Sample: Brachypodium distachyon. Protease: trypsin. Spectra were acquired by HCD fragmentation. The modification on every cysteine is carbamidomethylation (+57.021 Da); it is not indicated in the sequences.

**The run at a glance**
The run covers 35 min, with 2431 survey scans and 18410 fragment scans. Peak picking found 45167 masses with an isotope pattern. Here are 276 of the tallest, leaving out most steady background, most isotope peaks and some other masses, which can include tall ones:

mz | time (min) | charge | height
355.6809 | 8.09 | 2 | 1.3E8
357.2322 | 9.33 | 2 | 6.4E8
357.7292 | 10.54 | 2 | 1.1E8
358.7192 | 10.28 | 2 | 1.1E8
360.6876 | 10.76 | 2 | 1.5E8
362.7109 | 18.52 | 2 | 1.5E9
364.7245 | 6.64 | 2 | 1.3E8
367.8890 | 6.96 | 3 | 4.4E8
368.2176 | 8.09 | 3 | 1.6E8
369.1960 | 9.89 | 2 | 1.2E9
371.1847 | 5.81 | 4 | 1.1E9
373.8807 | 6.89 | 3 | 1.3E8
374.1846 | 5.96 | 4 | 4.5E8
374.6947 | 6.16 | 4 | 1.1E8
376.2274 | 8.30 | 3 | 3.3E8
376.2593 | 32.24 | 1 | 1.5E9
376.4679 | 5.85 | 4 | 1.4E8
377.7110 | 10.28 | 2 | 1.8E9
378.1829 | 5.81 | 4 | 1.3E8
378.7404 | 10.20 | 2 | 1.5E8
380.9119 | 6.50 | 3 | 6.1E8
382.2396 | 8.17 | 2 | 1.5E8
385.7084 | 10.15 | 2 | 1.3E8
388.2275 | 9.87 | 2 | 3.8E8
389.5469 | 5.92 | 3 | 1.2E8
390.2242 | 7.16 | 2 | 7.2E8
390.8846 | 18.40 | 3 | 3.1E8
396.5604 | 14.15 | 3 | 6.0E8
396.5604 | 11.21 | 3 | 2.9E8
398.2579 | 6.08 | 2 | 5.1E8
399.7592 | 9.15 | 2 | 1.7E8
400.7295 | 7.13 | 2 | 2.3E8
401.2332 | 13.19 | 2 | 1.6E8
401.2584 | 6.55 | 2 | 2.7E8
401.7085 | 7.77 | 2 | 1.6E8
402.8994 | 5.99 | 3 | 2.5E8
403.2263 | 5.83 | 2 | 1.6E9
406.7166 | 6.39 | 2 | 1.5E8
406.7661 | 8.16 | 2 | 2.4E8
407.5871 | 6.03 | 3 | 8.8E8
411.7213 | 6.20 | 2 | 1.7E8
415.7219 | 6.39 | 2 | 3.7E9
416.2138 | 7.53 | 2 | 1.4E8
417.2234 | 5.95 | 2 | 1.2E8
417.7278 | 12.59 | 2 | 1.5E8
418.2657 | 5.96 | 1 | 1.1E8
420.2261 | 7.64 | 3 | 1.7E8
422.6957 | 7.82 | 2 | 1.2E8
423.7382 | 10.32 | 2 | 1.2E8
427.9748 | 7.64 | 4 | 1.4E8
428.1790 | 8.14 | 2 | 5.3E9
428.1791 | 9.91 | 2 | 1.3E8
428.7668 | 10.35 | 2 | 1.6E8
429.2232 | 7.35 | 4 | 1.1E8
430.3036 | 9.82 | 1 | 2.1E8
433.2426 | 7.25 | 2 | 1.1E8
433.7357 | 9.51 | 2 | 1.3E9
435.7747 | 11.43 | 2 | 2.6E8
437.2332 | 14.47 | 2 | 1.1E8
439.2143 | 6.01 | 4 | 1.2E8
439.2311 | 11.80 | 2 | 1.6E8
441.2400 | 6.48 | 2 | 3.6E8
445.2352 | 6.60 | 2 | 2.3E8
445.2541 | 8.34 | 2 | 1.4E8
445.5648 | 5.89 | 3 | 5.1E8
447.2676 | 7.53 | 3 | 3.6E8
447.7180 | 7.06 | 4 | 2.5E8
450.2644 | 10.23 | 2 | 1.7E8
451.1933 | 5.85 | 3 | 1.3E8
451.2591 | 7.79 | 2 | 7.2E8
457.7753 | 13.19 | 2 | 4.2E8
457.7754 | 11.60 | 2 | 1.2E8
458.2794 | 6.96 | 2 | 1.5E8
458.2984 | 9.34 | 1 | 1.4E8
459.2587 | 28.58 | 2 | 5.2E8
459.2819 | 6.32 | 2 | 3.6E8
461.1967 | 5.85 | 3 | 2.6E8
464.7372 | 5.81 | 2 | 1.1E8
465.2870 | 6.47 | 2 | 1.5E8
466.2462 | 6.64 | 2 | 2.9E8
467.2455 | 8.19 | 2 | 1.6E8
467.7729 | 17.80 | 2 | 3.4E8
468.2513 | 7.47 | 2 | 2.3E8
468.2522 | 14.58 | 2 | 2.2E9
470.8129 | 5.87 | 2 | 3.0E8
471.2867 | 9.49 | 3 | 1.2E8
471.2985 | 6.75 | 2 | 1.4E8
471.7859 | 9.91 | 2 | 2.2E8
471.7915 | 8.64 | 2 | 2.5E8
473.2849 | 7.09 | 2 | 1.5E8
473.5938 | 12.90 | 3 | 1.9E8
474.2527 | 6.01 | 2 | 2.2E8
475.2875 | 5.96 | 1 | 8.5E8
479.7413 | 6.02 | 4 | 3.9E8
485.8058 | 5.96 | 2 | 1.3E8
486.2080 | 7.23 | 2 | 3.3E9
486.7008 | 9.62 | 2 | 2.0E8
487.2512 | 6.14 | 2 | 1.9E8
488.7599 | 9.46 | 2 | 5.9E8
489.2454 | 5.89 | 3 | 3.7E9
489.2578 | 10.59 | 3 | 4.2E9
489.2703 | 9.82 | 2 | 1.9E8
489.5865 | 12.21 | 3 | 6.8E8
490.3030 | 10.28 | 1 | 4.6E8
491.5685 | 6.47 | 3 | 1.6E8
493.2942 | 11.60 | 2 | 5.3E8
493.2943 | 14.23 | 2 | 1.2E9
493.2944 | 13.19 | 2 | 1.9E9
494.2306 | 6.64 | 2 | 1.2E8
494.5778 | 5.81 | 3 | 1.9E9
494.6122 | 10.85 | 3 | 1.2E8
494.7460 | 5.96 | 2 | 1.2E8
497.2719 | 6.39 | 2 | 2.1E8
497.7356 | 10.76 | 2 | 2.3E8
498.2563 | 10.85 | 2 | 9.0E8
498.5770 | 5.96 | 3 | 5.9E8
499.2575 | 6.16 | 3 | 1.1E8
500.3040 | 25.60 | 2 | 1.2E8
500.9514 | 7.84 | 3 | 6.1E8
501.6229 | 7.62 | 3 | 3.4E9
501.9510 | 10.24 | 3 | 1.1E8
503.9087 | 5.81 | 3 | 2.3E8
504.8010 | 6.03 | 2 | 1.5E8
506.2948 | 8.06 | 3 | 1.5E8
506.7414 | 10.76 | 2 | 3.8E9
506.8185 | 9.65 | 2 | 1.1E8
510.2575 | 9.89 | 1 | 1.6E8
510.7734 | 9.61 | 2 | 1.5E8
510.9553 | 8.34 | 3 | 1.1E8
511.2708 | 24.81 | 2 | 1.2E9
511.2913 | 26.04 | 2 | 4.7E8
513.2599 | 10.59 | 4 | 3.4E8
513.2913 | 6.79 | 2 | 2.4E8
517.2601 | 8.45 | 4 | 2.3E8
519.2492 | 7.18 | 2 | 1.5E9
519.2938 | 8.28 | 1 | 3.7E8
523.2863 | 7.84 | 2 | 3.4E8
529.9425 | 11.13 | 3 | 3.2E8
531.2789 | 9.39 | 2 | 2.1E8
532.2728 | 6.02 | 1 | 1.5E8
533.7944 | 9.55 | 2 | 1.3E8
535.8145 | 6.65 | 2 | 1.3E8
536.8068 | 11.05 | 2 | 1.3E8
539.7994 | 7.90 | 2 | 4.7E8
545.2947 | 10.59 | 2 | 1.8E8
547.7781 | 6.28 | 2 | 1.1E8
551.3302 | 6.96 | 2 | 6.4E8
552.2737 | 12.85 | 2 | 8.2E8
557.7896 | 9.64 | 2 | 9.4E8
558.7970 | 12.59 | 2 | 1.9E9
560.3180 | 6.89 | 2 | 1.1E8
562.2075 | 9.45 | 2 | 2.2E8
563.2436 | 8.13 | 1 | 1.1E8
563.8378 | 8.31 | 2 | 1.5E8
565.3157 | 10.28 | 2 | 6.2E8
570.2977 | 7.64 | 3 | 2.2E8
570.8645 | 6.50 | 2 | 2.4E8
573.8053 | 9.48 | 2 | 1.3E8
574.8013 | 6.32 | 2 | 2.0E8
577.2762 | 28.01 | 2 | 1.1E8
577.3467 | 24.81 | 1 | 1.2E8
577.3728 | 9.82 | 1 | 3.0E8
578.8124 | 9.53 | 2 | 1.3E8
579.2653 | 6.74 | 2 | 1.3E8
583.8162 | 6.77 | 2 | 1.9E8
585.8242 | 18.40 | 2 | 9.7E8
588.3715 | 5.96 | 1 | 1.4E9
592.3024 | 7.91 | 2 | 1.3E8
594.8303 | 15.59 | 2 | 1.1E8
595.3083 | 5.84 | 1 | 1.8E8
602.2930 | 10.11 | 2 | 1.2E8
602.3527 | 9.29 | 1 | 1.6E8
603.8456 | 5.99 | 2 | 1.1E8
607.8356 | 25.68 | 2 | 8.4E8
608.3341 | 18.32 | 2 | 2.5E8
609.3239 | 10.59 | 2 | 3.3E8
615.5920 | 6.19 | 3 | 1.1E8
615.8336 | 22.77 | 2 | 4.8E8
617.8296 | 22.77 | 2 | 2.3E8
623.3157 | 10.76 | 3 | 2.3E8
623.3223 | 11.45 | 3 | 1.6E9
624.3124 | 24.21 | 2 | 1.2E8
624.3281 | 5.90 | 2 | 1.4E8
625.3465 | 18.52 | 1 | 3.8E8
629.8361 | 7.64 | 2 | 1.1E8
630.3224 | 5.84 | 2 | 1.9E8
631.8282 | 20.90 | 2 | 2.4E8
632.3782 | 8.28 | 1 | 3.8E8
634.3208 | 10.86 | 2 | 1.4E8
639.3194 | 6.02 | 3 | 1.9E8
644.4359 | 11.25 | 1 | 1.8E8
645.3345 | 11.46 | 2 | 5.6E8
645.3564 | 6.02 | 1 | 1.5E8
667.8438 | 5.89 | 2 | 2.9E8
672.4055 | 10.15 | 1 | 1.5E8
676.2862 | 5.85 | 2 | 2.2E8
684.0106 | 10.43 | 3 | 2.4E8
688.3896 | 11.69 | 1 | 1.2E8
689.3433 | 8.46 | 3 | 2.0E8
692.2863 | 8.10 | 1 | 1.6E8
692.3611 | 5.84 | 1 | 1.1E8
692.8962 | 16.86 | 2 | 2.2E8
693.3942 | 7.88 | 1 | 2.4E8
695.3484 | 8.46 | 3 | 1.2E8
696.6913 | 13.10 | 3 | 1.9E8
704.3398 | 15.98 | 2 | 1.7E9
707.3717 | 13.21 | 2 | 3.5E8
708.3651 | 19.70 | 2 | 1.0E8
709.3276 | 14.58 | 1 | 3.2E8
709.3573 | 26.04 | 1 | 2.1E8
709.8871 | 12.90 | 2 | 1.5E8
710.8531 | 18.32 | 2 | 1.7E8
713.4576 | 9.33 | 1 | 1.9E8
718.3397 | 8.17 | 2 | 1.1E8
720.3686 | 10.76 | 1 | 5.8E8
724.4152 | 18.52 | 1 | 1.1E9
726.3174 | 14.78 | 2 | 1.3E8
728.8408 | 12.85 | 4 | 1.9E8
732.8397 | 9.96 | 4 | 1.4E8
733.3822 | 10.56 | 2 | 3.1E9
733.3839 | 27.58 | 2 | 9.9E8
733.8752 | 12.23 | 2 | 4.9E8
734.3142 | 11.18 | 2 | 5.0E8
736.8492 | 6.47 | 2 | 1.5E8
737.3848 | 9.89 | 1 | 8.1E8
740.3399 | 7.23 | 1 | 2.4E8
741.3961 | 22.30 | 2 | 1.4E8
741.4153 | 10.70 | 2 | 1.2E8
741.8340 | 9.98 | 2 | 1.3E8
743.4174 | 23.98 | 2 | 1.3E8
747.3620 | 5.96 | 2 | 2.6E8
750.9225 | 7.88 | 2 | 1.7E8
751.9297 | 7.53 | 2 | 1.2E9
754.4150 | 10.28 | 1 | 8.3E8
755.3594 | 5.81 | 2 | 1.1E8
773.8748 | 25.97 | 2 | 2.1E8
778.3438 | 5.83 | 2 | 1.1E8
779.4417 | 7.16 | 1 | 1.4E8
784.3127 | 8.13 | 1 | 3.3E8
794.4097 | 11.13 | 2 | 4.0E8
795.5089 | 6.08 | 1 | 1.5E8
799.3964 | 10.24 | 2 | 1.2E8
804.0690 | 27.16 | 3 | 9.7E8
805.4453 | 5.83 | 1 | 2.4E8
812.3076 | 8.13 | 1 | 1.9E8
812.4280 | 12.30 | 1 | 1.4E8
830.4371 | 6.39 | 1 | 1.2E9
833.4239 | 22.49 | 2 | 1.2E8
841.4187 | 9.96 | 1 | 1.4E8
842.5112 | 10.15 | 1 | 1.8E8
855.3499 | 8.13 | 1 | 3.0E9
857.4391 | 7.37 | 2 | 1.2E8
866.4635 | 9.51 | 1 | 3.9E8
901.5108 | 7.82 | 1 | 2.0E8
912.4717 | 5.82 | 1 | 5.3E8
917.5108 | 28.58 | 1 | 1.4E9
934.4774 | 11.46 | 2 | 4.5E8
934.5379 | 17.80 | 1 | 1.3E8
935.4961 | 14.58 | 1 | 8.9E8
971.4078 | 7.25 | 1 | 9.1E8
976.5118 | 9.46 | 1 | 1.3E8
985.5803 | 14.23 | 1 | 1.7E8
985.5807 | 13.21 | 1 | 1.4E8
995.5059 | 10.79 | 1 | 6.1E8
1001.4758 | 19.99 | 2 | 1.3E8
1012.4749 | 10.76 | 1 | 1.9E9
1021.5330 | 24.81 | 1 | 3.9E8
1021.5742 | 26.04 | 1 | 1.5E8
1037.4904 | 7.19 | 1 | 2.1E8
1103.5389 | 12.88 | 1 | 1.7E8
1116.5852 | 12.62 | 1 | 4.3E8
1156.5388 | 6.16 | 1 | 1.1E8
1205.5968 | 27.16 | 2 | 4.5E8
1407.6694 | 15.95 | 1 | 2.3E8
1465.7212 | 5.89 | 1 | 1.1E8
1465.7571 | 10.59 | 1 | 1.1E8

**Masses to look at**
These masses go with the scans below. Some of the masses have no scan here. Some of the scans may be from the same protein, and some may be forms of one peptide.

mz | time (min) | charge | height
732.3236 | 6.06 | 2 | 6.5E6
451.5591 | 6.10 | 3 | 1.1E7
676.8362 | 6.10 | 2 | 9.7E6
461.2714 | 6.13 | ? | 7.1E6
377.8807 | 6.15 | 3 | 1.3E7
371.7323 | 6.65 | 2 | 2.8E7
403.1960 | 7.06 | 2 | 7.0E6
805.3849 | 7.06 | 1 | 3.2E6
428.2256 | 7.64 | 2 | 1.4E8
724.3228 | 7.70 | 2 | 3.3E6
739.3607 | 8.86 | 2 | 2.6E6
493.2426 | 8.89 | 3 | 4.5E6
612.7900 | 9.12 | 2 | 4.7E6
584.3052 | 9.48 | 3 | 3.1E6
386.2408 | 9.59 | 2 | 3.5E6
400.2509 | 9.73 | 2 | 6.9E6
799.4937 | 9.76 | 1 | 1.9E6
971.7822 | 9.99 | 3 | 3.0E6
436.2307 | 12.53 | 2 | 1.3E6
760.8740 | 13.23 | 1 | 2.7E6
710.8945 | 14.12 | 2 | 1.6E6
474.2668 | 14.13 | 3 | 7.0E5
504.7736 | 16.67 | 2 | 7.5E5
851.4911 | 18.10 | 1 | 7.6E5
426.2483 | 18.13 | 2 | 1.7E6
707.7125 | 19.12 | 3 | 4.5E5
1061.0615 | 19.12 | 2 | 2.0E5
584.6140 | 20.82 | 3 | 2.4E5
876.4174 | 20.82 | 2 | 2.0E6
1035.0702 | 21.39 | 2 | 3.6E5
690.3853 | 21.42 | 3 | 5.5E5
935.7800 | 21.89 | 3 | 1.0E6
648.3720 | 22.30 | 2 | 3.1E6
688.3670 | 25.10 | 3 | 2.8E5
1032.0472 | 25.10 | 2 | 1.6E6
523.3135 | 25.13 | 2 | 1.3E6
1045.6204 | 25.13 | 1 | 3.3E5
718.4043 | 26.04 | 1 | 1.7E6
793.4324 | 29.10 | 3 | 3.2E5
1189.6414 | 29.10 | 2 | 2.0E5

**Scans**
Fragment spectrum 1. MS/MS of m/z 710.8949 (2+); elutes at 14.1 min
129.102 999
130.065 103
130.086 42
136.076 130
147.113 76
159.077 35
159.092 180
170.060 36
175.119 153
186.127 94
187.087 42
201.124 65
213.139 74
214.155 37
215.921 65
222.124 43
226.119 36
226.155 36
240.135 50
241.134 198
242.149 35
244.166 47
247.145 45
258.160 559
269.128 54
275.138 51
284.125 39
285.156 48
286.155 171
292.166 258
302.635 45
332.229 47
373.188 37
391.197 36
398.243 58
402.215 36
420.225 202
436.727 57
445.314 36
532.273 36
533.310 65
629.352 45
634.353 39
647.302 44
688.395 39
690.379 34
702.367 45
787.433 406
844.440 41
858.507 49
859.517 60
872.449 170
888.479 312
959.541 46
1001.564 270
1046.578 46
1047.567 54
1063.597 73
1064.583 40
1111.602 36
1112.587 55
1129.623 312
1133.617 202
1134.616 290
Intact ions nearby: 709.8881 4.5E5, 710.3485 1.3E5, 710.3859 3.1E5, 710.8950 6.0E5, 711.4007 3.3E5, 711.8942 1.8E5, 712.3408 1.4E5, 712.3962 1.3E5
Call: YKQITPSVLSER
Confidence: 99%
From: 40S ribosomal protein S25 (LOC100829243, I1IT22)
Explained peaks:
136.076	imm(Y)
175.119	y1
275.138	b2-NH3
286.155	y2-H2O
292.166	b2
391.197	y3
402.215	b3-H2O
420.225	b3
533.310	b4
634.353	b5
690.379	y6
787.433	y7
888.479	y8
1001.564	y9
1111.602	y10-H2O
1112.587	y10-NH3
1129.623	y10

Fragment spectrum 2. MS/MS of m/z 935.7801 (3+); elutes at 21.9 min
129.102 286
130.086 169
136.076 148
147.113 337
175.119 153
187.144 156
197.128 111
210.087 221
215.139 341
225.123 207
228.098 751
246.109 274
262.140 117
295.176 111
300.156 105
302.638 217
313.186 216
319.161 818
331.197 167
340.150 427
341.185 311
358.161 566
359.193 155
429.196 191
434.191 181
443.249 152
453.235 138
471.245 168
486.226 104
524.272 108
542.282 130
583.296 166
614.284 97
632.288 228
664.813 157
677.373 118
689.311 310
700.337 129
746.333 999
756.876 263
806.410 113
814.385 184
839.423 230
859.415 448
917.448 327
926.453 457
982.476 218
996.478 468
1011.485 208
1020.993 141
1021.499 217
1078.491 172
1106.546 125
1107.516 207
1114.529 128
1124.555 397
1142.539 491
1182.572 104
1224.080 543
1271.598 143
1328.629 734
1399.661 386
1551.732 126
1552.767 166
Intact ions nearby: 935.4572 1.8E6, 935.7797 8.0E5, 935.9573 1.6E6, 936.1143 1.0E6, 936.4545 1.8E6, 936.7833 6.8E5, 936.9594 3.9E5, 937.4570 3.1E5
Call: GSTIYGADFTDVPLRDDQRDYLCK
Confidence: 90%
From: Uncharacterized protein (LOC100832450, I1HBX6)
Explained peaks:
129.102	y1-H2O
130.086	y1-NH3
136.076	imm(Y)
147.113	y1
228.098	b3-H2O
246.109	b3
331.197	a4
341.185	b4-H2O
359.193	b4
583.296	y4
839.423	y13++
982.476	y7
1020.993	y16++
1021.499	y16++ iso1
1142.539	y19++
1224.080	y20++
1271.598	y21-H2O++
Looks chimeric with: ELDLAGFQHLGGPTDGDK (2+), giving y2 262.140, y3 319.161, b3 358.161, y4 434.191, b4 471.245, b5 542.282, y6 632.288, y7 689.311, y8 746.333, y9 859.415, y10 996.478, b9 1011.485, y13 1328.629, y14 1399.661

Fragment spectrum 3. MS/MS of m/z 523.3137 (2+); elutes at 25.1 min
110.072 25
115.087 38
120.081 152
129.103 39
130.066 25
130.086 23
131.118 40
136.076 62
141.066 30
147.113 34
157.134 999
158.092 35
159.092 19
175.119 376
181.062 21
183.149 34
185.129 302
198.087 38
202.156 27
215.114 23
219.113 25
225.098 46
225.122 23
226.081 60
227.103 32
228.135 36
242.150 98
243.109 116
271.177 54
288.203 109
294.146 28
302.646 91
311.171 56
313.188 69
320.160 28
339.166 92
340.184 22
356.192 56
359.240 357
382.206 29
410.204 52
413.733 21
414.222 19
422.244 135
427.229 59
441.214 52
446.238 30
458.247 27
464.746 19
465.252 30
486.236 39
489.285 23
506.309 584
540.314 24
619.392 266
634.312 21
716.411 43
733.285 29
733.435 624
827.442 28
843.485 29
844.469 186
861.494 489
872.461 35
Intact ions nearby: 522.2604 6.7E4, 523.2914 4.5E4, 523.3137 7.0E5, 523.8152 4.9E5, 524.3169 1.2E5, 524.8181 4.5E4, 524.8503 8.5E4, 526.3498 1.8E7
Call: ALQNLFAIR
Confidence: 99%
From: Fibronectin type III-like domain-containing protein (LOC100826449, I1IF60)
Explained peaks:
120.081	imm(F)
157.134	a2
158.092	y1-NH3
175.119	y1
185.129	b2
215.114	int(QN-CO)
219.113	int(FA)
228.135	int(NL)
242.150	int(LQ)
243.109	int(QN)
271.177	y2-NH3
288.203	y2
313.188	b3
356.192	int(LQN)
359.240	y3
410.204	b4-NH3
427.229	b4
446.238	int(NLFA)
489.285	y4-NH3
506.309	y4
540.314	b5
619.392	y5
716.411	y6-NH3
733.435	y6
844.469	y7-NH3
861.494	y7

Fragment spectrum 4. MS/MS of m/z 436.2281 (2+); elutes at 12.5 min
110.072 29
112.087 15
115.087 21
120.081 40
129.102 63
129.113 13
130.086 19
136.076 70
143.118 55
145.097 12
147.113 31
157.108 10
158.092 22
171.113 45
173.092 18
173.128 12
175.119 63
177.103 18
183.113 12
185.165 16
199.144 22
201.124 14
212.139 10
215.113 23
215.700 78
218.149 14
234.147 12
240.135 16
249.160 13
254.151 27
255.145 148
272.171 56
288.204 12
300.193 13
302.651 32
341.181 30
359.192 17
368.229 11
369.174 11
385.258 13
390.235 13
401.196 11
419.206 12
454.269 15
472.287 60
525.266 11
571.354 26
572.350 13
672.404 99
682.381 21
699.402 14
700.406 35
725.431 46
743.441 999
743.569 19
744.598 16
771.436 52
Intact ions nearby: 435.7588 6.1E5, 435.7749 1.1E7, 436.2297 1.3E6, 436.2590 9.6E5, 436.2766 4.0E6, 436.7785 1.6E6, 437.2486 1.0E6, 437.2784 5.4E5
Call: (pyro)-QKCSPLR
Confidence: 85%
From: Avenin-like farinin protein (ALP, W8Q2J6)
Explained peaks:
112.087	imm(R-NH3)
129.113	imm(R)
157.108	y1-H2O
158.092	y1-NH3
175.119	y1
212.139	a2
240.135	b2
288.204	y2
368.229	y3-NH3
385.258	y3
472.287	y4

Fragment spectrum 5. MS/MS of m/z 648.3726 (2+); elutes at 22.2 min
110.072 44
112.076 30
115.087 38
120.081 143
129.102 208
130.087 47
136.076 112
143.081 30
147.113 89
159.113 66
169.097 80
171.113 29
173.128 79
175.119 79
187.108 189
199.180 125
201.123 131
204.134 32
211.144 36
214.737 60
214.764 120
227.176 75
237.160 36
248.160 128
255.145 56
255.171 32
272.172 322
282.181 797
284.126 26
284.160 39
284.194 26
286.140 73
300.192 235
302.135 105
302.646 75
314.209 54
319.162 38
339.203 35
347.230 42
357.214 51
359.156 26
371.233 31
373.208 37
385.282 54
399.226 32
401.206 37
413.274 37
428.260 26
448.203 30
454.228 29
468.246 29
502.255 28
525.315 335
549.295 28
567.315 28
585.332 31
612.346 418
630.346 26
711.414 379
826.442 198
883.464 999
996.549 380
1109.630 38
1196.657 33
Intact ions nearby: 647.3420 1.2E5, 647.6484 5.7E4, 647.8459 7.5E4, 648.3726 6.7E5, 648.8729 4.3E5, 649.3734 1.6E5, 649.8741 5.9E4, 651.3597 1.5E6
Call: VSLLGDVSPGVPR
Confidence: 99%
From: Fibronectin type III-like domain-containing protein (LOC100826449, I1IF60)
Explained peaks:
159.113	a2
169.097	b2-H2O
171.113	int(LG)
173.128	int(SL-CO)
175.119	y1
187.108	b2
199.180	int(LL-CO)
201.123	int(SL)
227.176	int(LL)
255.145	y2-NH3
272.172	y2
282.181	b3-H2O
284.126	int(DVS-H2O)
284.160	int(VSP)
284.194	int(LLG)
286.140	int(LGD)
300.192	b3
302.135	int(DVS)
314.209	int(SLL)
359.156	int(GDVS)
385.282	a4
399.226	int(LLGD)
413.274	b4
428.260	y4
525.315	y5
567.315	b6-H2O
612.346	y6
711.414	y7
826.442	y8
883.464	y9
996.549	y10
1109.630	y11
1196.657	y12

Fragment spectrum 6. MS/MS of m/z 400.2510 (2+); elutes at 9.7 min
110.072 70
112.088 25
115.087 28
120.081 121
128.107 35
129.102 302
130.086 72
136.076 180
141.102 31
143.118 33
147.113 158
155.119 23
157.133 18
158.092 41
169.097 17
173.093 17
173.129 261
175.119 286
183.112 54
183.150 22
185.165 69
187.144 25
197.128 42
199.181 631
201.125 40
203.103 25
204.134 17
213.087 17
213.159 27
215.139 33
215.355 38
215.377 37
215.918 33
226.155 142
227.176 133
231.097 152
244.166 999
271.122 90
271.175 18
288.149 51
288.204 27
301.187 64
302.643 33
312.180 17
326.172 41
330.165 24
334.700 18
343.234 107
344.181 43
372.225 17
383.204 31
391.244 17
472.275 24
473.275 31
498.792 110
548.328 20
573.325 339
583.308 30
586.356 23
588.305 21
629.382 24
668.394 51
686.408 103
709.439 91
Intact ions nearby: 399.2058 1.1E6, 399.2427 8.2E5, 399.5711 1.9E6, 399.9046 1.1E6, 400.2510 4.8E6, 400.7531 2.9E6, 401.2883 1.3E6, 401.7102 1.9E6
Call: LLTEVPK
Confidence: 99%
From: 40S ribosomal protein S25 (LOC100829243, I1IT22)
Explained peaks:
129.102	y1-H2O
130.086	y1-NH3
147.113	y1
187.144	int(LT-CO)
197.128	int(VP)
199.181	a2
203.103	int(TE-CO)
213.087	int(TE-H2O)
215.139	int(LT)
226.155	y2-H2O
227.176	b2
231.097	int(TE)
244.166	y2
326.172	int(EVP)
330.165	int(TEV)
334.700	y6-H2O++
343.234	y3
344.181	int(LTE)
391.244	prec-H2O++
472.275	y4
573.325	y5
668.394	y6-H2O
686.408	y6

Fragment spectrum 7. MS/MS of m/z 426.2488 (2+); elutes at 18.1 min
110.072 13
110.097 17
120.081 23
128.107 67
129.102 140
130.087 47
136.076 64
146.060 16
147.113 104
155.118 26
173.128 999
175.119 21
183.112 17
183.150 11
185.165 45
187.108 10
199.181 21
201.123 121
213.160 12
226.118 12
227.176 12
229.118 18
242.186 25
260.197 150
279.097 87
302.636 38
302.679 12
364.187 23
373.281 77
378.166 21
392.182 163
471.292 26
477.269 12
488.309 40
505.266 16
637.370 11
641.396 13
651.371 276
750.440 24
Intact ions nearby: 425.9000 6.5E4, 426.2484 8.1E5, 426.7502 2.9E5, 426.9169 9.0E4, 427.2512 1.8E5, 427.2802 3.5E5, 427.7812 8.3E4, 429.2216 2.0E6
Call: TVYDILK
Confidence: 99%
From: Small ribosomal subunit protein bS16c (rps16, B3TNB5)
Explained peaks:
129.102	y1-H2O
130.087	y1-NH3
136.076	imm(Y)
147.113	y1
173.128	a2
183.112	b2-H2O
199.181	int(IL-CO)
201.123	b2
227.176	int(IL)
229.118	int(DI)
242.186	y2-H2O
260.197	y2
279.097	int(YD)
364.187	b3
373.281	y3
378.166	int(VYD)
392.182	int(YDI)
488.309	y4
505.266	int(YDIL)
651.371	y5
750.440	y6

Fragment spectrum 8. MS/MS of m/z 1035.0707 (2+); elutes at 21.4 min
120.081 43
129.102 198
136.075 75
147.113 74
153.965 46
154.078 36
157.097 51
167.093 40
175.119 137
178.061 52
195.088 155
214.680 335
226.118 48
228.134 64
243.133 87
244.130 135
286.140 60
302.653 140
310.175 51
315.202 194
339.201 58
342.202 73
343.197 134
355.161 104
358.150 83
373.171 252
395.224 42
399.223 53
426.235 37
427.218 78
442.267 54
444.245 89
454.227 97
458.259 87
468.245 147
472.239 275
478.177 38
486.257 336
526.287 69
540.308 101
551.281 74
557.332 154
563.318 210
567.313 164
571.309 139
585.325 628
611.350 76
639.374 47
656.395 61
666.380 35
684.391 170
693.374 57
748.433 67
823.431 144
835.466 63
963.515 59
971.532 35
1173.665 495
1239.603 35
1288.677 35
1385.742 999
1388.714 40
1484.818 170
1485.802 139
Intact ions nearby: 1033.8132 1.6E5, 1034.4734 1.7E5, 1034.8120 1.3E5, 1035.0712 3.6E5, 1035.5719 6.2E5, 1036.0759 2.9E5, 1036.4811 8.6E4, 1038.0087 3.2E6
Call: VSGVEIVPDPIQSGKPATFK
Confidence: 99%
From: MD-2-related lipid-recognition domain-containing protein (LOC100838414, I1H3M4)
Explained peaks:
120.081	imm(F)
129.102	y1-H2O
147.113	y1
157.097	int(GV)
226.118	b3-H2O
243.133	int(EI)
244.130	b3
286.140	int(GVE)
315.202	a4
339.201	int(PIQ)
342.202	int(VEI)
343.197	b4
373.171	int(SGVE)
395.224	y3
399.223	int(GVEI)
426.235	int(PIQS)
444.245	a5
454.227	b5-H2O
472.239	b5
551.281	int(PDPIQ)
557.332	a6
563.318	y5
567.313	b6-H2O
585.325	b6
611.350	int(PIQSGK)
656.395	a7
666.380	b7-H2O
684.391	b7
693.374	y13++
748.433	y7
835.466	y8
963.515	y9
1173.665	y11
1288.677	y12
1385.742	y13
1484.818	y14

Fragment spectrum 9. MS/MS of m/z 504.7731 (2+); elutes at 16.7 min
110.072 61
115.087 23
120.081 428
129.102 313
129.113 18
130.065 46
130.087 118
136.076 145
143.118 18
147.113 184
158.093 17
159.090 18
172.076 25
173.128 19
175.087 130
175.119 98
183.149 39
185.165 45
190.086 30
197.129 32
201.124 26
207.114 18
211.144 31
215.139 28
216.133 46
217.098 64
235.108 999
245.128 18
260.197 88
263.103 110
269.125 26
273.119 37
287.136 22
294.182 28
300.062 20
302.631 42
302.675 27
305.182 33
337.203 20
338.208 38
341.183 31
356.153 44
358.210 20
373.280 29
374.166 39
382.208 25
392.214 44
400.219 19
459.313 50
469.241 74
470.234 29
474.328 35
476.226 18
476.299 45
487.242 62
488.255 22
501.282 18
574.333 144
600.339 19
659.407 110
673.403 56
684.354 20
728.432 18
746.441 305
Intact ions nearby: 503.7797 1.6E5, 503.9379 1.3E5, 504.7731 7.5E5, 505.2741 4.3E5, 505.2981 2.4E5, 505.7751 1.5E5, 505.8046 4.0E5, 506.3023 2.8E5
Call: DFSGQTLIK
Confidence: 99%
From: Uncharacterized protein (LOC100832450, I1HBX6)
Explained peaks:
120.081	imm(F)
129.102	y1-H2O
130.087	y1-NH3
147.113	y1
197.129	int(TL-H2O)
215.139	int(TL)
235.108	a2
260.197	y2
263.103	b2
269.125	int(GQT-H2O)
273.119	int(SGQ)
287.136	int(GQT)
373.280	y3
374.166	int(SGQT)
400.219	int(GQTL)
474.328	y4
659.407	y6
728.432	y7-H2O
746.441	y7

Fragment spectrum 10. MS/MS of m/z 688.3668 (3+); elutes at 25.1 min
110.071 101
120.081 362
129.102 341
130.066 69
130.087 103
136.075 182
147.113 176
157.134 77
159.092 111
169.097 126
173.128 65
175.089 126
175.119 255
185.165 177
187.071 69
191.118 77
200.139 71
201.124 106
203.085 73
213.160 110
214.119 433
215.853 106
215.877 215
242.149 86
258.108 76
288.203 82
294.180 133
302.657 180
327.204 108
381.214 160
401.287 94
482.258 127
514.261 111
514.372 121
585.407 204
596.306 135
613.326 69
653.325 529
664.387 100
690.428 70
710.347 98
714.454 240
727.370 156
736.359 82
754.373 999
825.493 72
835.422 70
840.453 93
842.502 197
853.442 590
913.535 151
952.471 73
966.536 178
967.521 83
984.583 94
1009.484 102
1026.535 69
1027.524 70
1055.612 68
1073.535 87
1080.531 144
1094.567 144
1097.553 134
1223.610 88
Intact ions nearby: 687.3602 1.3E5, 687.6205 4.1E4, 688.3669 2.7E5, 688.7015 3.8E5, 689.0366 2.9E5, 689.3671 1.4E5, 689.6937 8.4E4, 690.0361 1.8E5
Call: VNLTNANLEGALVTGNTSFK
Confidence: 99%
From: Uncharacterized protein (LOC100832450, I1HBX6)
Explained peaks:
120.081	imm(F)
129.102	y1-H2O
130.087	y1-NH3
147.113	y1
173.128	int(VT-CO)
185.165	int(LV-CO)
187.071	int(EG)
201.124	int(VT)
213.160	int(LV)
214.119	b2
242.149	int(GAL)
258.108	int(EGA)
294.180	y2
327.204	b3
381.214	y3
482.258	y4
596.306	y5
613.326	b6
653.325	y6
710.347	b7-NH3
727.370	b7
736.359	y7-H2O
754.373	y7
835.422	y8-H2O
840.453	b8
853.442	y8
952.471	b9-NH3
966.536	y9
1009.484	b10-NH3
1026.535	b10
1080.531	b11-NH3
1094.567	y11
1097.553	b11
1223.610	y12

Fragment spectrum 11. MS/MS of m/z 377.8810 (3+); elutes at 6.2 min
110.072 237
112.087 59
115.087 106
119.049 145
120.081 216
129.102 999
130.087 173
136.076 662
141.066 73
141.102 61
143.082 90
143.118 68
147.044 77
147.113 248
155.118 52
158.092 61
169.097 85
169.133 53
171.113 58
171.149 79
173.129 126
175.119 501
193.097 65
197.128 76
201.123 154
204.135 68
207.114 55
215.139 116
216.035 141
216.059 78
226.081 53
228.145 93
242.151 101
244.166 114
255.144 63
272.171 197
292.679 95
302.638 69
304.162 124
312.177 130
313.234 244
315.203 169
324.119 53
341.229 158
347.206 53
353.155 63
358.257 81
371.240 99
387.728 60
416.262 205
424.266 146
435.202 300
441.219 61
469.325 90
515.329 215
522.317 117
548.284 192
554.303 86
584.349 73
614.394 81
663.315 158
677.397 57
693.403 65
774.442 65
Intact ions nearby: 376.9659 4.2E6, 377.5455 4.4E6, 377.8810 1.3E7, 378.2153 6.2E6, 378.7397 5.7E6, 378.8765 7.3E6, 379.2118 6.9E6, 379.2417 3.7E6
Call: RAIKDLMER
Confidence: 99%
From: 40S ribosomal protein S25 (LOC100829243, I1IT22)
Explained peaks:
112.087	imm(R-NH3)
158.092	y1-NH3
175.119	y1
228.145	b2
292.679	b5++
304.162	y2
313.234	a3
341.229	b3
435.202	y3
469.325	b4
548.284	y4
584.349	b5
663.315	y5

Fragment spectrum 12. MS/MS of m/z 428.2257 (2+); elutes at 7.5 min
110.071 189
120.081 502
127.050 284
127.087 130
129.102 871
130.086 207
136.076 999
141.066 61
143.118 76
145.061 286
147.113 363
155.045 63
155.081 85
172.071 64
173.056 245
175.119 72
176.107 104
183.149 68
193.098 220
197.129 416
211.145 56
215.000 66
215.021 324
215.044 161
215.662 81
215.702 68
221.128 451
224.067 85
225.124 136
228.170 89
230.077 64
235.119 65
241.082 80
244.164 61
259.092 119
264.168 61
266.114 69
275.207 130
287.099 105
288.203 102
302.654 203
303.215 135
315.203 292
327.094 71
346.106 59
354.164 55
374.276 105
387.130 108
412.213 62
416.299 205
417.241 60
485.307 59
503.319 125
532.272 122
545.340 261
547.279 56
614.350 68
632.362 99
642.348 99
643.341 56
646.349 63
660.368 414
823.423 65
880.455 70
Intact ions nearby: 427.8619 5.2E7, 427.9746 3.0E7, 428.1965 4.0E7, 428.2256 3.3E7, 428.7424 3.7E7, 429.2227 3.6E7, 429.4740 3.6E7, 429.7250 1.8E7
Call: no reliable match

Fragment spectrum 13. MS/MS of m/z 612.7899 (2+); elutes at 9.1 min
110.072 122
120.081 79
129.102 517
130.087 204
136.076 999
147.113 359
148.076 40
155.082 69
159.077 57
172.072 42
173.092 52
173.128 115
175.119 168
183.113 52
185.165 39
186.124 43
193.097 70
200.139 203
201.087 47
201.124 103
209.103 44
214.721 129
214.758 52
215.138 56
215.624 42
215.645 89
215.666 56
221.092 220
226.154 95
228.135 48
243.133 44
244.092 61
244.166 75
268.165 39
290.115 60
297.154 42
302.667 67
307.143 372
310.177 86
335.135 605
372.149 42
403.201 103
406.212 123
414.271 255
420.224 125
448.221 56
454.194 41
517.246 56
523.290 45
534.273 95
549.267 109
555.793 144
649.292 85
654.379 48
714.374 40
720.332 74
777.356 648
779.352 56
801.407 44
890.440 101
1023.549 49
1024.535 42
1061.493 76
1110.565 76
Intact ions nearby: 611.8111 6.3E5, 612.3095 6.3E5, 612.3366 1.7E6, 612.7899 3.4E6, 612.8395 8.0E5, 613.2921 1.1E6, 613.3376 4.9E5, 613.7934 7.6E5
Call: YGNIGADQVCK
Confidence: 99%
From: Fibronectin type III-like domain-containing protein (LOC100826449, I1IF60)
Explained peaks:
129.102	y1-H2O
130.087	y1-NH3
136.076	imm(Y)
147.113	y1
172.072	int(GN)
193.097	a2
200.139	int(NI-CO)
221.092	b2
228.135	int(NI)
244.092	int(DQ)
290.115	y2-NH3
307.143	y2
335.135	b3
372.149	int(GADQ)
406.212	y3
420.224	a4
448.221	b4
517.246	y4-NH3
534.273	y4
649.292	y5
720.332	y6
777.356	y7
890.440	y8
1061.493	y10

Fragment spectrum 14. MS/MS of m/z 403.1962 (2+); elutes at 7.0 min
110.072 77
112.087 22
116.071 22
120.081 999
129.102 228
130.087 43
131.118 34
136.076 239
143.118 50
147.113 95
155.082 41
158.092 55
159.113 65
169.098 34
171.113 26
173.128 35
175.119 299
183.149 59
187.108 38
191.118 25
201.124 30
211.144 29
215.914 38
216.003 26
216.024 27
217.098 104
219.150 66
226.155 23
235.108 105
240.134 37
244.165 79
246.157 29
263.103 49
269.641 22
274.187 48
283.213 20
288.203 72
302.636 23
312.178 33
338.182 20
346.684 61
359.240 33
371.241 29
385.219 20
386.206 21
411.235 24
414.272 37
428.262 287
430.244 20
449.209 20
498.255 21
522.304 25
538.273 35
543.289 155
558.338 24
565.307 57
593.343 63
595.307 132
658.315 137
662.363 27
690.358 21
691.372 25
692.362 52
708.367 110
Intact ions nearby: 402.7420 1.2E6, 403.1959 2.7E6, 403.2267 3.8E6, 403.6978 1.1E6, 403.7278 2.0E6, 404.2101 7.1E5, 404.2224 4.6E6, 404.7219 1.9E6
Call: FDDGPVR
Confidence: 99%
From: Fibronectin type III-like domain-containing protein (LOC100826449, I1IF60)
Explained peaks:
112.087	imm(R-NH3)
120.081	imm(F)
155.082	int(GP)
158.092	y1-NH3
175.119	y1
235.108	a2
263.103	b2
274.187	y2
371.241	y3
411.235	y4-NH3
428.262	y4
543.289	y5
658.315	y6

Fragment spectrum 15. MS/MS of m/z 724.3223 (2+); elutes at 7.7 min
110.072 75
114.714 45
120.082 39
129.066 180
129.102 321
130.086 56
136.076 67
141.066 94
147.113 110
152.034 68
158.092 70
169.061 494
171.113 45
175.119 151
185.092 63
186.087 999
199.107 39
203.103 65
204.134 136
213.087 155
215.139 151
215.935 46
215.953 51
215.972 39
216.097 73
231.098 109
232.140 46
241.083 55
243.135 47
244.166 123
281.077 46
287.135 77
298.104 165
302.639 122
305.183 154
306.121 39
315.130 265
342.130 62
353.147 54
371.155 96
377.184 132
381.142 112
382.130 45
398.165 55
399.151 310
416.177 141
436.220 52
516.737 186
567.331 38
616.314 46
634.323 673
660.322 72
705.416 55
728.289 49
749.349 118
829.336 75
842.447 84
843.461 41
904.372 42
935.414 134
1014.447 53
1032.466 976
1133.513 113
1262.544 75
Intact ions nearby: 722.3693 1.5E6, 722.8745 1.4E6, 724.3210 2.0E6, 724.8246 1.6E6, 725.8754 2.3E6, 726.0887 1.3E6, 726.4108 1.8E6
Call: GQETPGEDPTMTGK
Confidence: 99%
From: Fibronectin type III-like domain-containing protein (LOC100826449, I1IF60)
Explained peaks:
129.102	y1-H2O
130.086	y1-NH3
147.113	y1
158.092	a2
169.061	b2-NH3
171.113	int(TP-CO)
185.092	int(DP-CO)
186.087	b2
199.107	int(TP)
203.103	int(ET-CO)
204.134	y2
213.087	int(DP)
231.098	int(ET)
287.135	a3
298.104	b3-NH3
305.183	y3
315.130	b3
342.130	int(EDP)
398.165	b4-H2O
399.151	b4-NH3
416.177	b4
436.220	y4
516.737	y10++
616.314	y6-H2O
634.323	y6
749.349	y7
935.414	y9
1014.447	y10-H2O
1032.466	y10
1133.513	y11

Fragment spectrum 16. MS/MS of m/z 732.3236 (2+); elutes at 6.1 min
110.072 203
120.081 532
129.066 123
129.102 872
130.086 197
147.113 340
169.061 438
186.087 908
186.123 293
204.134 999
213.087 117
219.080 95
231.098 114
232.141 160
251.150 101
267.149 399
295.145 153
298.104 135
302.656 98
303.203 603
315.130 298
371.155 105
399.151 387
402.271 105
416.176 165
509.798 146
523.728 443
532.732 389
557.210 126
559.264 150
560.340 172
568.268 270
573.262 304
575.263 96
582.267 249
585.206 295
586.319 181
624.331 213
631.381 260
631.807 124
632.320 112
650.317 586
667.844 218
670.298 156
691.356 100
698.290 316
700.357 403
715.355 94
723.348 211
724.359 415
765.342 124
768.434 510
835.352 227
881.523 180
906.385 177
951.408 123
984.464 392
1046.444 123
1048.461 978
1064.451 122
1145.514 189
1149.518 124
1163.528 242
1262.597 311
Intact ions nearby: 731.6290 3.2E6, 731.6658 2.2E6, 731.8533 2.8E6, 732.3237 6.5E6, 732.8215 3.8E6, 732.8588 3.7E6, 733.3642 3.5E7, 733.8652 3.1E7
Relative to scan 15, the neutral mass is about 16.00 Da heavier. Recurring here: scan 15's b2, b3, b4, y1 and y2. Shifted by that mass: that scan's y6 to 650.317, y7 to 765.342, y9 to 951.408, y10 to 1048.461, y11 to 1149.518.
Call: GQETPGEDPTM(ox)TGK
Confidence: 99%
From: Fibronectin type III-like domain-containing protein (LOC100826449, I1IF60)
Explained peaks:
129.102	y1-H2O
130.086	y1-NH3
147.113	y1
169.061	b2-NH3
186.087	b2
186.123	y2-H2O
204.134	y2
298.104	b3-NH3
315.130	b3
399.151	b4-NH3
416.176	b4
575.263	y11++
586.319	y6-CH4SO
650.317	y6
765.342	y7
951.408	y9
984.464	y10-CH4SO
1048.461	y10
1149.518	y11

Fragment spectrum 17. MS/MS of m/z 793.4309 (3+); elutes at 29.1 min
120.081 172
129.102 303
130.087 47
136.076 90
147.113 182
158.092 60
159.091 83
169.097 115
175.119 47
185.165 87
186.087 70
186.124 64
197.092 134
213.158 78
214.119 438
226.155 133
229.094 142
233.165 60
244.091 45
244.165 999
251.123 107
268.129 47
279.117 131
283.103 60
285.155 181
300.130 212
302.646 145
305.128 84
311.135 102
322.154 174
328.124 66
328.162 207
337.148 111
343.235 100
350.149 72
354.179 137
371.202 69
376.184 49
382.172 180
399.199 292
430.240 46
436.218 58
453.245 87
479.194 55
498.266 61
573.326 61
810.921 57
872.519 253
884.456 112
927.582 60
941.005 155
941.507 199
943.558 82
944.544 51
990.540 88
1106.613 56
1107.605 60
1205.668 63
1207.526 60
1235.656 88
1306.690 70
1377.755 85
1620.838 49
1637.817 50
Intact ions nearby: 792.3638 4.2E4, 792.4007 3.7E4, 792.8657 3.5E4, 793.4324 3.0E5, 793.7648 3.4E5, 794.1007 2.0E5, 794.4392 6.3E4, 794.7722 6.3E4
Relative to scan 6, the neutral mass is about 1578.78 Da heavier. The peaks in common include scan 6's y1, y2, y3 and y5.
Call: VNNAVLFDQATYDKLLTEVPK
Confidence: 99%
From: 40S ribosomal protein S25 (LOC100829243, I1IT22)
Explained peaks:
120.081	imm(F)
129.102	y1-H2O
130.087	y1-NH3
136.076	imm(Y)
147.113	y1
158.092	int(NA-CO)
185.165	int(VL-CO)
186.087	int(NA)
186.124	a2
197.092	b2-NH3
213.158	int(VL)
214.119	b2
226.155	y2-H2O
229.094	int(NN)
244.091	int(DQ)
244.165	y2
285.155	int(NAV)
300.130	int(NNA)
311.135	b3-NH3
328.162	b3
343.235	y3
371.202	a4
376.184	int(LFD)
382.172	b4-NH3
399.199	b4
498.266	b5
573.326	y5
810.921	y14++
884.456	y15++
927.582	y8
941.005	y16++
941.507	y16++ iso1
990.540	y17++
1205.668	y10
1377.755	y12
1620.838	y14

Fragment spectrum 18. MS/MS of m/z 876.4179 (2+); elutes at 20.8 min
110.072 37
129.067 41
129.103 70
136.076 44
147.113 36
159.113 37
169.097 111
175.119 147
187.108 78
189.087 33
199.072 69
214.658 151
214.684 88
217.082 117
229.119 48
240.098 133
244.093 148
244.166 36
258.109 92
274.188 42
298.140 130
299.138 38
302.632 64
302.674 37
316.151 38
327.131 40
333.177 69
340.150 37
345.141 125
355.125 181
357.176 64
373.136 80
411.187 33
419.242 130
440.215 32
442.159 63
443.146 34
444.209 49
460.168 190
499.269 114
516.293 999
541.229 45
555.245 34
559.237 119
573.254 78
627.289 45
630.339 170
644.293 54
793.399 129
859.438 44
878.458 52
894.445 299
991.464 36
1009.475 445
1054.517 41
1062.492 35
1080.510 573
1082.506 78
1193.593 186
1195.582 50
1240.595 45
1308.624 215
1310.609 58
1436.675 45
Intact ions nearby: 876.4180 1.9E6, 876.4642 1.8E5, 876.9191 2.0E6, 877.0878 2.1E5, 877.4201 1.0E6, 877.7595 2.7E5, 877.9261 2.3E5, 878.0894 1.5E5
Call: VSEQDLADTYNPPFR
Confidence: 99%
From: Fibronectin type III-like domain-containing protein (LOC100826449, I1IF60)
Explained peaks:
136.076	imm(Y)
159.113	a2
169.097	b2-H2O
175.119	y1
187.108	b2
189.087	int(SE-CO)
199.072	int(SE-H2O)
217.082	int(SE)
229.119	int(DL)
240.098	int(EQ-H2O)
244.093	int(QD)
258.109	int(EQ)
298.140	b3-H2O
316.151	b3
327.131	int(SEQ-H2O)
345.141	int(SEQ)
355.125	int(EQD-H2O)
357.176	int(QDL)
373.136	int(EQD)
419.242	y3
444.209	b4
460.168	int(SEQD)
499.269	y4-NH3
516.293	y4
541.229	b5-H2O
559.237	b5
630.339	y5
793.399	y6
894.445	y7
991.464	y8-H2O
1009.475	y8
1062.492	y9-H2O
1080.510	y9
1193.593	y10
1308.624	y11
1436.675	y12

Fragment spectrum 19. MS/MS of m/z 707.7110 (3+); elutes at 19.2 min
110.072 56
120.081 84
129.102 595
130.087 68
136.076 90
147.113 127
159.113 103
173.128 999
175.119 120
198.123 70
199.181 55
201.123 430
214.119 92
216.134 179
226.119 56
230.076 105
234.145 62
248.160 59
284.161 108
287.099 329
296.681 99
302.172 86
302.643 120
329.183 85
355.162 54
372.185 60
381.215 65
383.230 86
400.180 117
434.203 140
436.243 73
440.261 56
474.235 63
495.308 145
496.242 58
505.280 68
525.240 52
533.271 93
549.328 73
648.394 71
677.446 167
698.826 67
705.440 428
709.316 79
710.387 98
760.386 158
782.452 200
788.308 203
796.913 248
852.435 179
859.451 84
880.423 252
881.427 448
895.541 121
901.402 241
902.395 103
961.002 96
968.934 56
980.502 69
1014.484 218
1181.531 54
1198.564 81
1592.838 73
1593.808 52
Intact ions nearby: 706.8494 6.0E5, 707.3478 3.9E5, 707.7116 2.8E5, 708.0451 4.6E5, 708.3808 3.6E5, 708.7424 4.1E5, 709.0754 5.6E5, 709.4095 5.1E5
Call: TVTVQPASDKEMSVVLSTTK
Confidence: 90%
From: Ribosomal eL28/Mak16 domain-containing protein (LOC100839094, I1HQT2)
Explained peaks:
129.102	y1-H2O
130.087	y1-NH3
147.113	y1
173.128	a2
201.123	b2
248.160	y2
284.161	b3-H2O
302.172	b3
329.183	int(TVQ)
383.230	b4-H2O
436.243	y4
549.328	y5
648.394	y6
796.913	y15++
852.435	y16-NH3++
881.427	b9-H2O
961.002	y18++
1592.838	y15

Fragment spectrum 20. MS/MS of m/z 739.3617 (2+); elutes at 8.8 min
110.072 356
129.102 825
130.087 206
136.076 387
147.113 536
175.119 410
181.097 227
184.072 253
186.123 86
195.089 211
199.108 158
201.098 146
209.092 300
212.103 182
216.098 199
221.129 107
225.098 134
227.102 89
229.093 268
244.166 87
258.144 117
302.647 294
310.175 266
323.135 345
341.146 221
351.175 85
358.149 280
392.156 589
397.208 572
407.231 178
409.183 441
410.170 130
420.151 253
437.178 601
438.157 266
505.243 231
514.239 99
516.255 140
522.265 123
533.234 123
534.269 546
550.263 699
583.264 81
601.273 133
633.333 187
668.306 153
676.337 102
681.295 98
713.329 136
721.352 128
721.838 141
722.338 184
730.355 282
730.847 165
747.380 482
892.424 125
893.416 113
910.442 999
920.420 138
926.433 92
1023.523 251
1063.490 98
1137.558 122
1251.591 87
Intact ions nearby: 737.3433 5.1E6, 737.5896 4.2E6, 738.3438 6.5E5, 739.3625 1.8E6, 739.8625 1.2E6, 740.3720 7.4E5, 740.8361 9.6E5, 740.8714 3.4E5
Call: EPNNLYNVHSYK
Confidence: 99%
From: Ribosomal eL28/Mak16 domain-containing protein (LOC100839094, I1HQT2)
Explained peaks:
110.072	imm(H)
129.102	y1-H2O
130.087	y1-NH3
136.076	imm(Y)
147.113	y1
199.108	a2
201.098	int(NN-CO)
209.092	b2-H2O
212.103	int(PN)
225.098	int(HS)
227.102	b2
229.093	int(NN)
310.175	y2
323.135	b3-H2O
341.146	b3
351.175	int(NVH)
397.208	y3
437.178	b4-H2O
438.157	b4-NH3
505.243	int(NNLY)
514.239	int(YNVH)
516.255	y4-H2O
534.269	y4
550.263	b5-H2O
633.333	y5
713.329	b6-H2O
730.355	prec-H2O++
730.847	prec-NH3++
747.380	y6
892.424	y7-H2O
893.416	y7-NH3
910.442	y7
926.433	b8-H2O
1023.523	y8
1063.490	b9-H2O
1137.558	y9

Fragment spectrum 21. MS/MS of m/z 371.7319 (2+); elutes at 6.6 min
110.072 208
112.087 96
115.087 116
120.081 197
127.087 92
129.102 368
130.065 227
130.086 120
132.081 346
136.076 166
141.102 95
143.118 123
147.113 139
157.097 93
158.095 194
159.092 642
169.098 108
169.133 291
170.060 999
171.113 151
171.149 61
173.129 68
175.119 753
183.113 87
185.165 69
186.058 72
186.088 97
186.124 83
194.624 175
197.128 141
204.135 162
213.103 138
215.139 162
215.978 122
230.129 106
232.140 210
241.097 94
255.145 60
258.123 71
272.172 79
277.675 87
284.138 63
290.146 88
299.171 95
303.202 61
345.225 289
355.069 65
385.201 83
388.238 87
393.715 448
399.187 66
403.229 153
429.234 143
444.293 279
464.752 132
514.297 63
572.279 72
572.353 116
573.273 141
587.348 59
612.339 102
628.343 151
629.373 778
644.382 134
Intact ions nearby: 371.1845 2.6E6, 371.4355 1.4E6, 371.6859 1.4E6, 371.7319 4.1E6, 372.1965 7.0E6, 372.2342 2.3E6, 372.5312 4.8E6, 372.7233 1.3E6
Call: IGQVIGR
Confidence: 95%
From: Fibronectin type III-like domain-containing protein (LOC100826449, I1IF60)
Explained peaks:
112.087	imm(R-NH3)
143.118	a2
158.095	y1-NH3
171.113	b2
175.119	y1
232.140	y2
299.171	b3
345.225	y3
444.293	y4
572.353	y5
629.373	y6

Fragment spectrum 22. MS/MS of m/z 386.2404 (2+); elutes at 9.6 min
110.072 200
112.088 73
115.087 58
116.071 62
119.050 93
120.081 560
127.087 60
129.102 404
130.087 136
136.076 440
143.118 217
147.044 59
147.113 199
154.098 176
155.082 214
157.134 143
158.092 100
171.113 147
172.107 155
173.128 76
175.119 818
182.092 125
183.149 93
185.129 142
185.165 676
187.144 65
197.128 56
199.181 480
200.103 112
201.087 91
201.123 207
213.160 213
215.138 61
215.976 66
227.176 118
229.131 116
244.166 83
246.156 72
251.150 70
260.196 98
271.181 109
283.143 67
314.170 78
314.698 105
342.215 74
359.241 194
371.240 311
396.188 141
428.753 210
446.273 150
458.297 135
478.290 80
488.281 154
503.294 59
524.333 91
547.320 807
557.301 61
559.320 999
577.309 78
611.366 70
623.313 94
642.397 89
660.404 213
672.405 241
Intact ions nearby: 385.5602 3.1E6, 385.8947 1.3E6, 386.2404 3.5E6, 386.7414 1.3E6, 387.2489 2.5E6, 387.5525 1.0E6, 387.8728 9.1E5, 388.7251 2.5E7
Call: VLAELAR
Confidence: 99%
From: Geranylgeranyl pyrophosphate synthase (LOC100834501, I1ICG2)
Explained peaks:
112.088	imm(R-NH3)
158.092	y1-NH3
175.119	y1
185.165	a2
213.160	b2
229.131	y2-NH3
246.156	y2
314.170	int(LAE)
342.215	y3-NH3
359.241	y3
488.281	y4
559.320	y5
672.405	y6

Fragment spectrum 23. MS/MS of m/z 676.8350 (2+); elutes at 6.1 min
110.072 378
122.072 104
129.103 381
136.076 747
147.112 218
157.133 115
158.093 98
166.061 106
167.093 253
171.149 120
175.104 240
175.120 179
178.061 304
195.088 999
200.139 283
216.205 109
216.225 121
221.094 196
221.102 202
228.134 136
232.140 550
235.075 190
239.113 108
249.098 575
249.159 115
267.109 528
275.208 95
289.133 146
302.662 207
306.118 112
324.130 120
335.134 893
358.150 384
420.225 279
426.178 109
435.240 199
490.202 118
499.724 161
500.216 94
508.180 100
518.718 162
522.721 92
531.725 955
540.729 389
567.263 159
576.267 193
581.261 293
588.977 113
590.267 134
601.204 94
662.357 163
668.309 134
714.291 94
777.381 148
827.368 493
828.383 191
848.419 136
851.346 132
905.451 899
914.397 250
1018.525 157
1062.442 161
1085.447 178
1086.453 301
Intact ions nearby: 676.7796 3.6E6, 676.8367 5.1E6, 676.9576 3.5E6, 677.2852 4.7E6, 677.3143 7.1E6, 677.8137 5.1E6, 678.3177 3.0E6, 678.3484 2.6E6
Compared with scan 13, this peptide measures about 128.09 Da heavier. The peaks in common include scan 13's b2, b3 and y1. Moved by the same mass: scan 13's y2 to 435.240 (y3 here), y4 to 662.357 (y5 here), y5 to 777.381 (y6 here), y6 to 848.419 (y7 here), y7 to 905.451 (y8 here).
Call: YGNIGADQVCKK
Confidence: 99%
From: Fibronectin type III-like domain-containing protein (LOC100826449, I1IF60)
Explained peaks:
129.103	y1-H2O
136.076	imm(Y)
147.112	y1
221.094	b2
275.208	y2
335.134	b3
435.240	y3
576.267	b6
662.357	y5
668.309	prec-NH3++
777.381	y6
848.419	y7
905.451	y8
1018.525	y9

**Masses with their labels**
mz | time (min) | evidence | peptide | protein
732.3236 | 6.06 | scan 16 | GQETPGEDPTM(ox)TGK | Fibronectin type III-like domain-containing protein (I1IF60)
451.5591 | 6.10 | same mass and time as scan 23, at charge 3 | YGNIGADQVCKK | Fibronectin type III-like domain-containing protein (I1IF60)
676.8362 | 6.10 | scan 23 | YGNIGADQVCKK | Fibronectin type III-like domain-containing protein (I1IF60)
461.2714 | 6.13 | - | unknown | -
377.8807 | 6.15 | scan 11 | RAIKDLMER | 40S ribosomal protein S25 (I1IT22)
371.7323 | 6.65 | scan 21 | IGQVIGR | Fibronectin type III-like domain-containing protein (I1IF60)
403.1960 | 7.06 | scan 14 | FDDGPVR | Fibronectin type III-like domain-containing protein (I1IF60)
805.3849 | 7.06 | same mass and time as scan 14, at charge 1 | FDDGPVR | Fibronectin type III-like domain-containing protein (I1IF60)
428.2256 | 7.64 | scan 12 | unknown | -
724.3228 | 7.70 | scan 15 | GQETPGEDPTMTGK | Fibronectin type III-like domain-containing protein (I1IF60)
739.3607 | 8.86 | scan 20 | EPNNLYNVHSYK | Ribosomal eL28/Mak16 domain-containing protein (I1HQT2)
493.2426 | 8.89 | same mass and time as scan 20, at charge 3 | EPNNLYNVHSYK | Ribosomal eL28/Mak16 domain-containing protein (I1HQT2)
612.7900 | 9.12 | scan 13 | YGNIGADQVCK | Fibronectin type III-like domain-containing protein (I1IF60)
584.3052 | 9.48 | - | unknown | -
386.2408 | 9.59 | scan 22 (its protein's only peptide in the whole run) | VLAELAR | Geranylgeranyl pyrophosphate synthase (I1ICG2) (rests on one peptide)
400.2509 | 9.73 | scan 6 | LLTEVPK | 40S ribosomal protein S25 (I1IT22)
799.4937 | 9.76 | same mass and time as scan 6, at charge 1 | LLTEVPK | 40S ribosomal protein S25 (I1IT22)
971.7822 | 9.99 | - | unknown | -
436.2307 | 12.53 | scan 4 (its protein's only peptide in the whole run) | (pyro)-QKCSPLR | ALP (rests on one peptide)
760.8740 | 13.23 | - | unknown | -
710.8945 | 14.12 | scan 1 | YKQITPSVLSER | 40S ribosomal protein S25 (I1IT22)
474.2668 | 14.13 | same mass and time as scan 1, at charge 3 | YKQITPSVLSER | 40S ribosomal protein S25 (I1IT22)
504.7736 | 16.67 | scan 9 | DFSGQTLIK | Uncharacterized protein (I1HBX6)
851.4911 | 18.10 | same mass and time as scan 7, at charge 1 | TVYDILK | rps16
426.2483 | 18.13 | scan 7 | TVYDILK | rps16
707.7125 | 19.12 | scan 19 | TVTVQPASDKEMSVVLSTTK | Ribosomal eL28/Mak16 domain-containing protein (I1HQT2)
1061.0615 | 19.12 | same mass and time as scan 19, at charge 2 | TVTVQPASDKEMSVVLSTTK | Ribosomal eL28/Mak16 domain-containing protein (I1HQT2)
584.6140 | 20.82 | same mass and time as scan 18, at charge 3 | VSEQDLADTYNPPFR | Fibronectin type III-like domain-containing protein (I1IF60)
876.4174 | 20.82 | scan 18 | VSEQDLADTYNPPFR | Fibronectin type III-like domain-containing protein (I1IF60)
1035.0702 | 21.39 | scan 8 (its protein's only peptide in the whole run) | VSGVEIVPDPIQSGKPATFK | MD-2-related lipid-recognition domain-containing protein (I1H3M4) (rests on one peptide)
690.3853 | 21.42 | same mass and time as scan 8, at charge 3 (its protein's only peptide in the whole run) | VSGVEIVPDPIQSGKPATFK | MD-2-related lipid-recognition domain-containing protein (I1H3M4) (rests on one peptide)
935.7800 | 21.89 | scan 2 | GSTIYGADFTDVPLRDDQRDYLCK | Uncharacterized protein (I1HBX6)
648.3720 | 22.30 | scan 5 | VSLLGDVSPGVPR | Fibronectin type III-like domain-containing protein (I1IF60)
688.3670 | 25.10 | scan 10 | VNLTNANLEGALVTGNTSFK | Uncharacterized protein (I1HBX6)
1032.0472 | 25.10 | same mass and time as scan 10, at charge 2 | VNLTNANLEGALVTGNTSFK | Uncharacterized protein (I1HBX6)
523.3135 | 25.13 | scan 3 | ALQNLFAIR | Fibronectin type III-like domain-containing protein (I1IF60)
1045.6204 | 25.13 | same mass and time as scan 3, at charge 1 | ALQNLFAIR | Fibronectin type III-like domain-containing protein (I1IF60)
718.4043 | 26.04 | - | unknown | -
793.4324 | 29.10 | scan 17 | VNNAVLFDQATYDKLLTEVPK | 40S ribosomal protein S25 (I1IT22)
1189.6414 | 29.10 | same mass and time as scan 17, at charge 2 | VNNAVLFDQATYDKLLTEVPK | 40S ribosomal protein S25 (I1IT22)

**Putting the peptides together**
- Scans 1, 6, 11 and 17: 4 peptides of 40S ribosomal protein S25 (LOC100829243, I1IT22). These scans cover residues 37-69 and 79-87 of its 108 residues.
- Scans 2, 9 and 10: 3 peptides of Uncharacterized protein (LOC100832450, I1HBX6). These scans cover residues 78-86 and 137-180 of its 200 residues.
- Scans 3, 5, 13, 14, 15, 16, 18, 21 and 23: 8 peptides of Fibronectin type III-like domain-containing protein (LOC100826449, I1IF60). These scans cover residues 62-74, 102-108, 131-137, 169-182, 234-248, 353-361 and 376-387 of its 786 residues.
- Scans 19 and 20: 2 peptides of Ribosomal eL28/Mak16 domain-containing protein (LOC100839094, I1HQT2). These scans cover residues 36-47 and 56-75 of its 145 residues.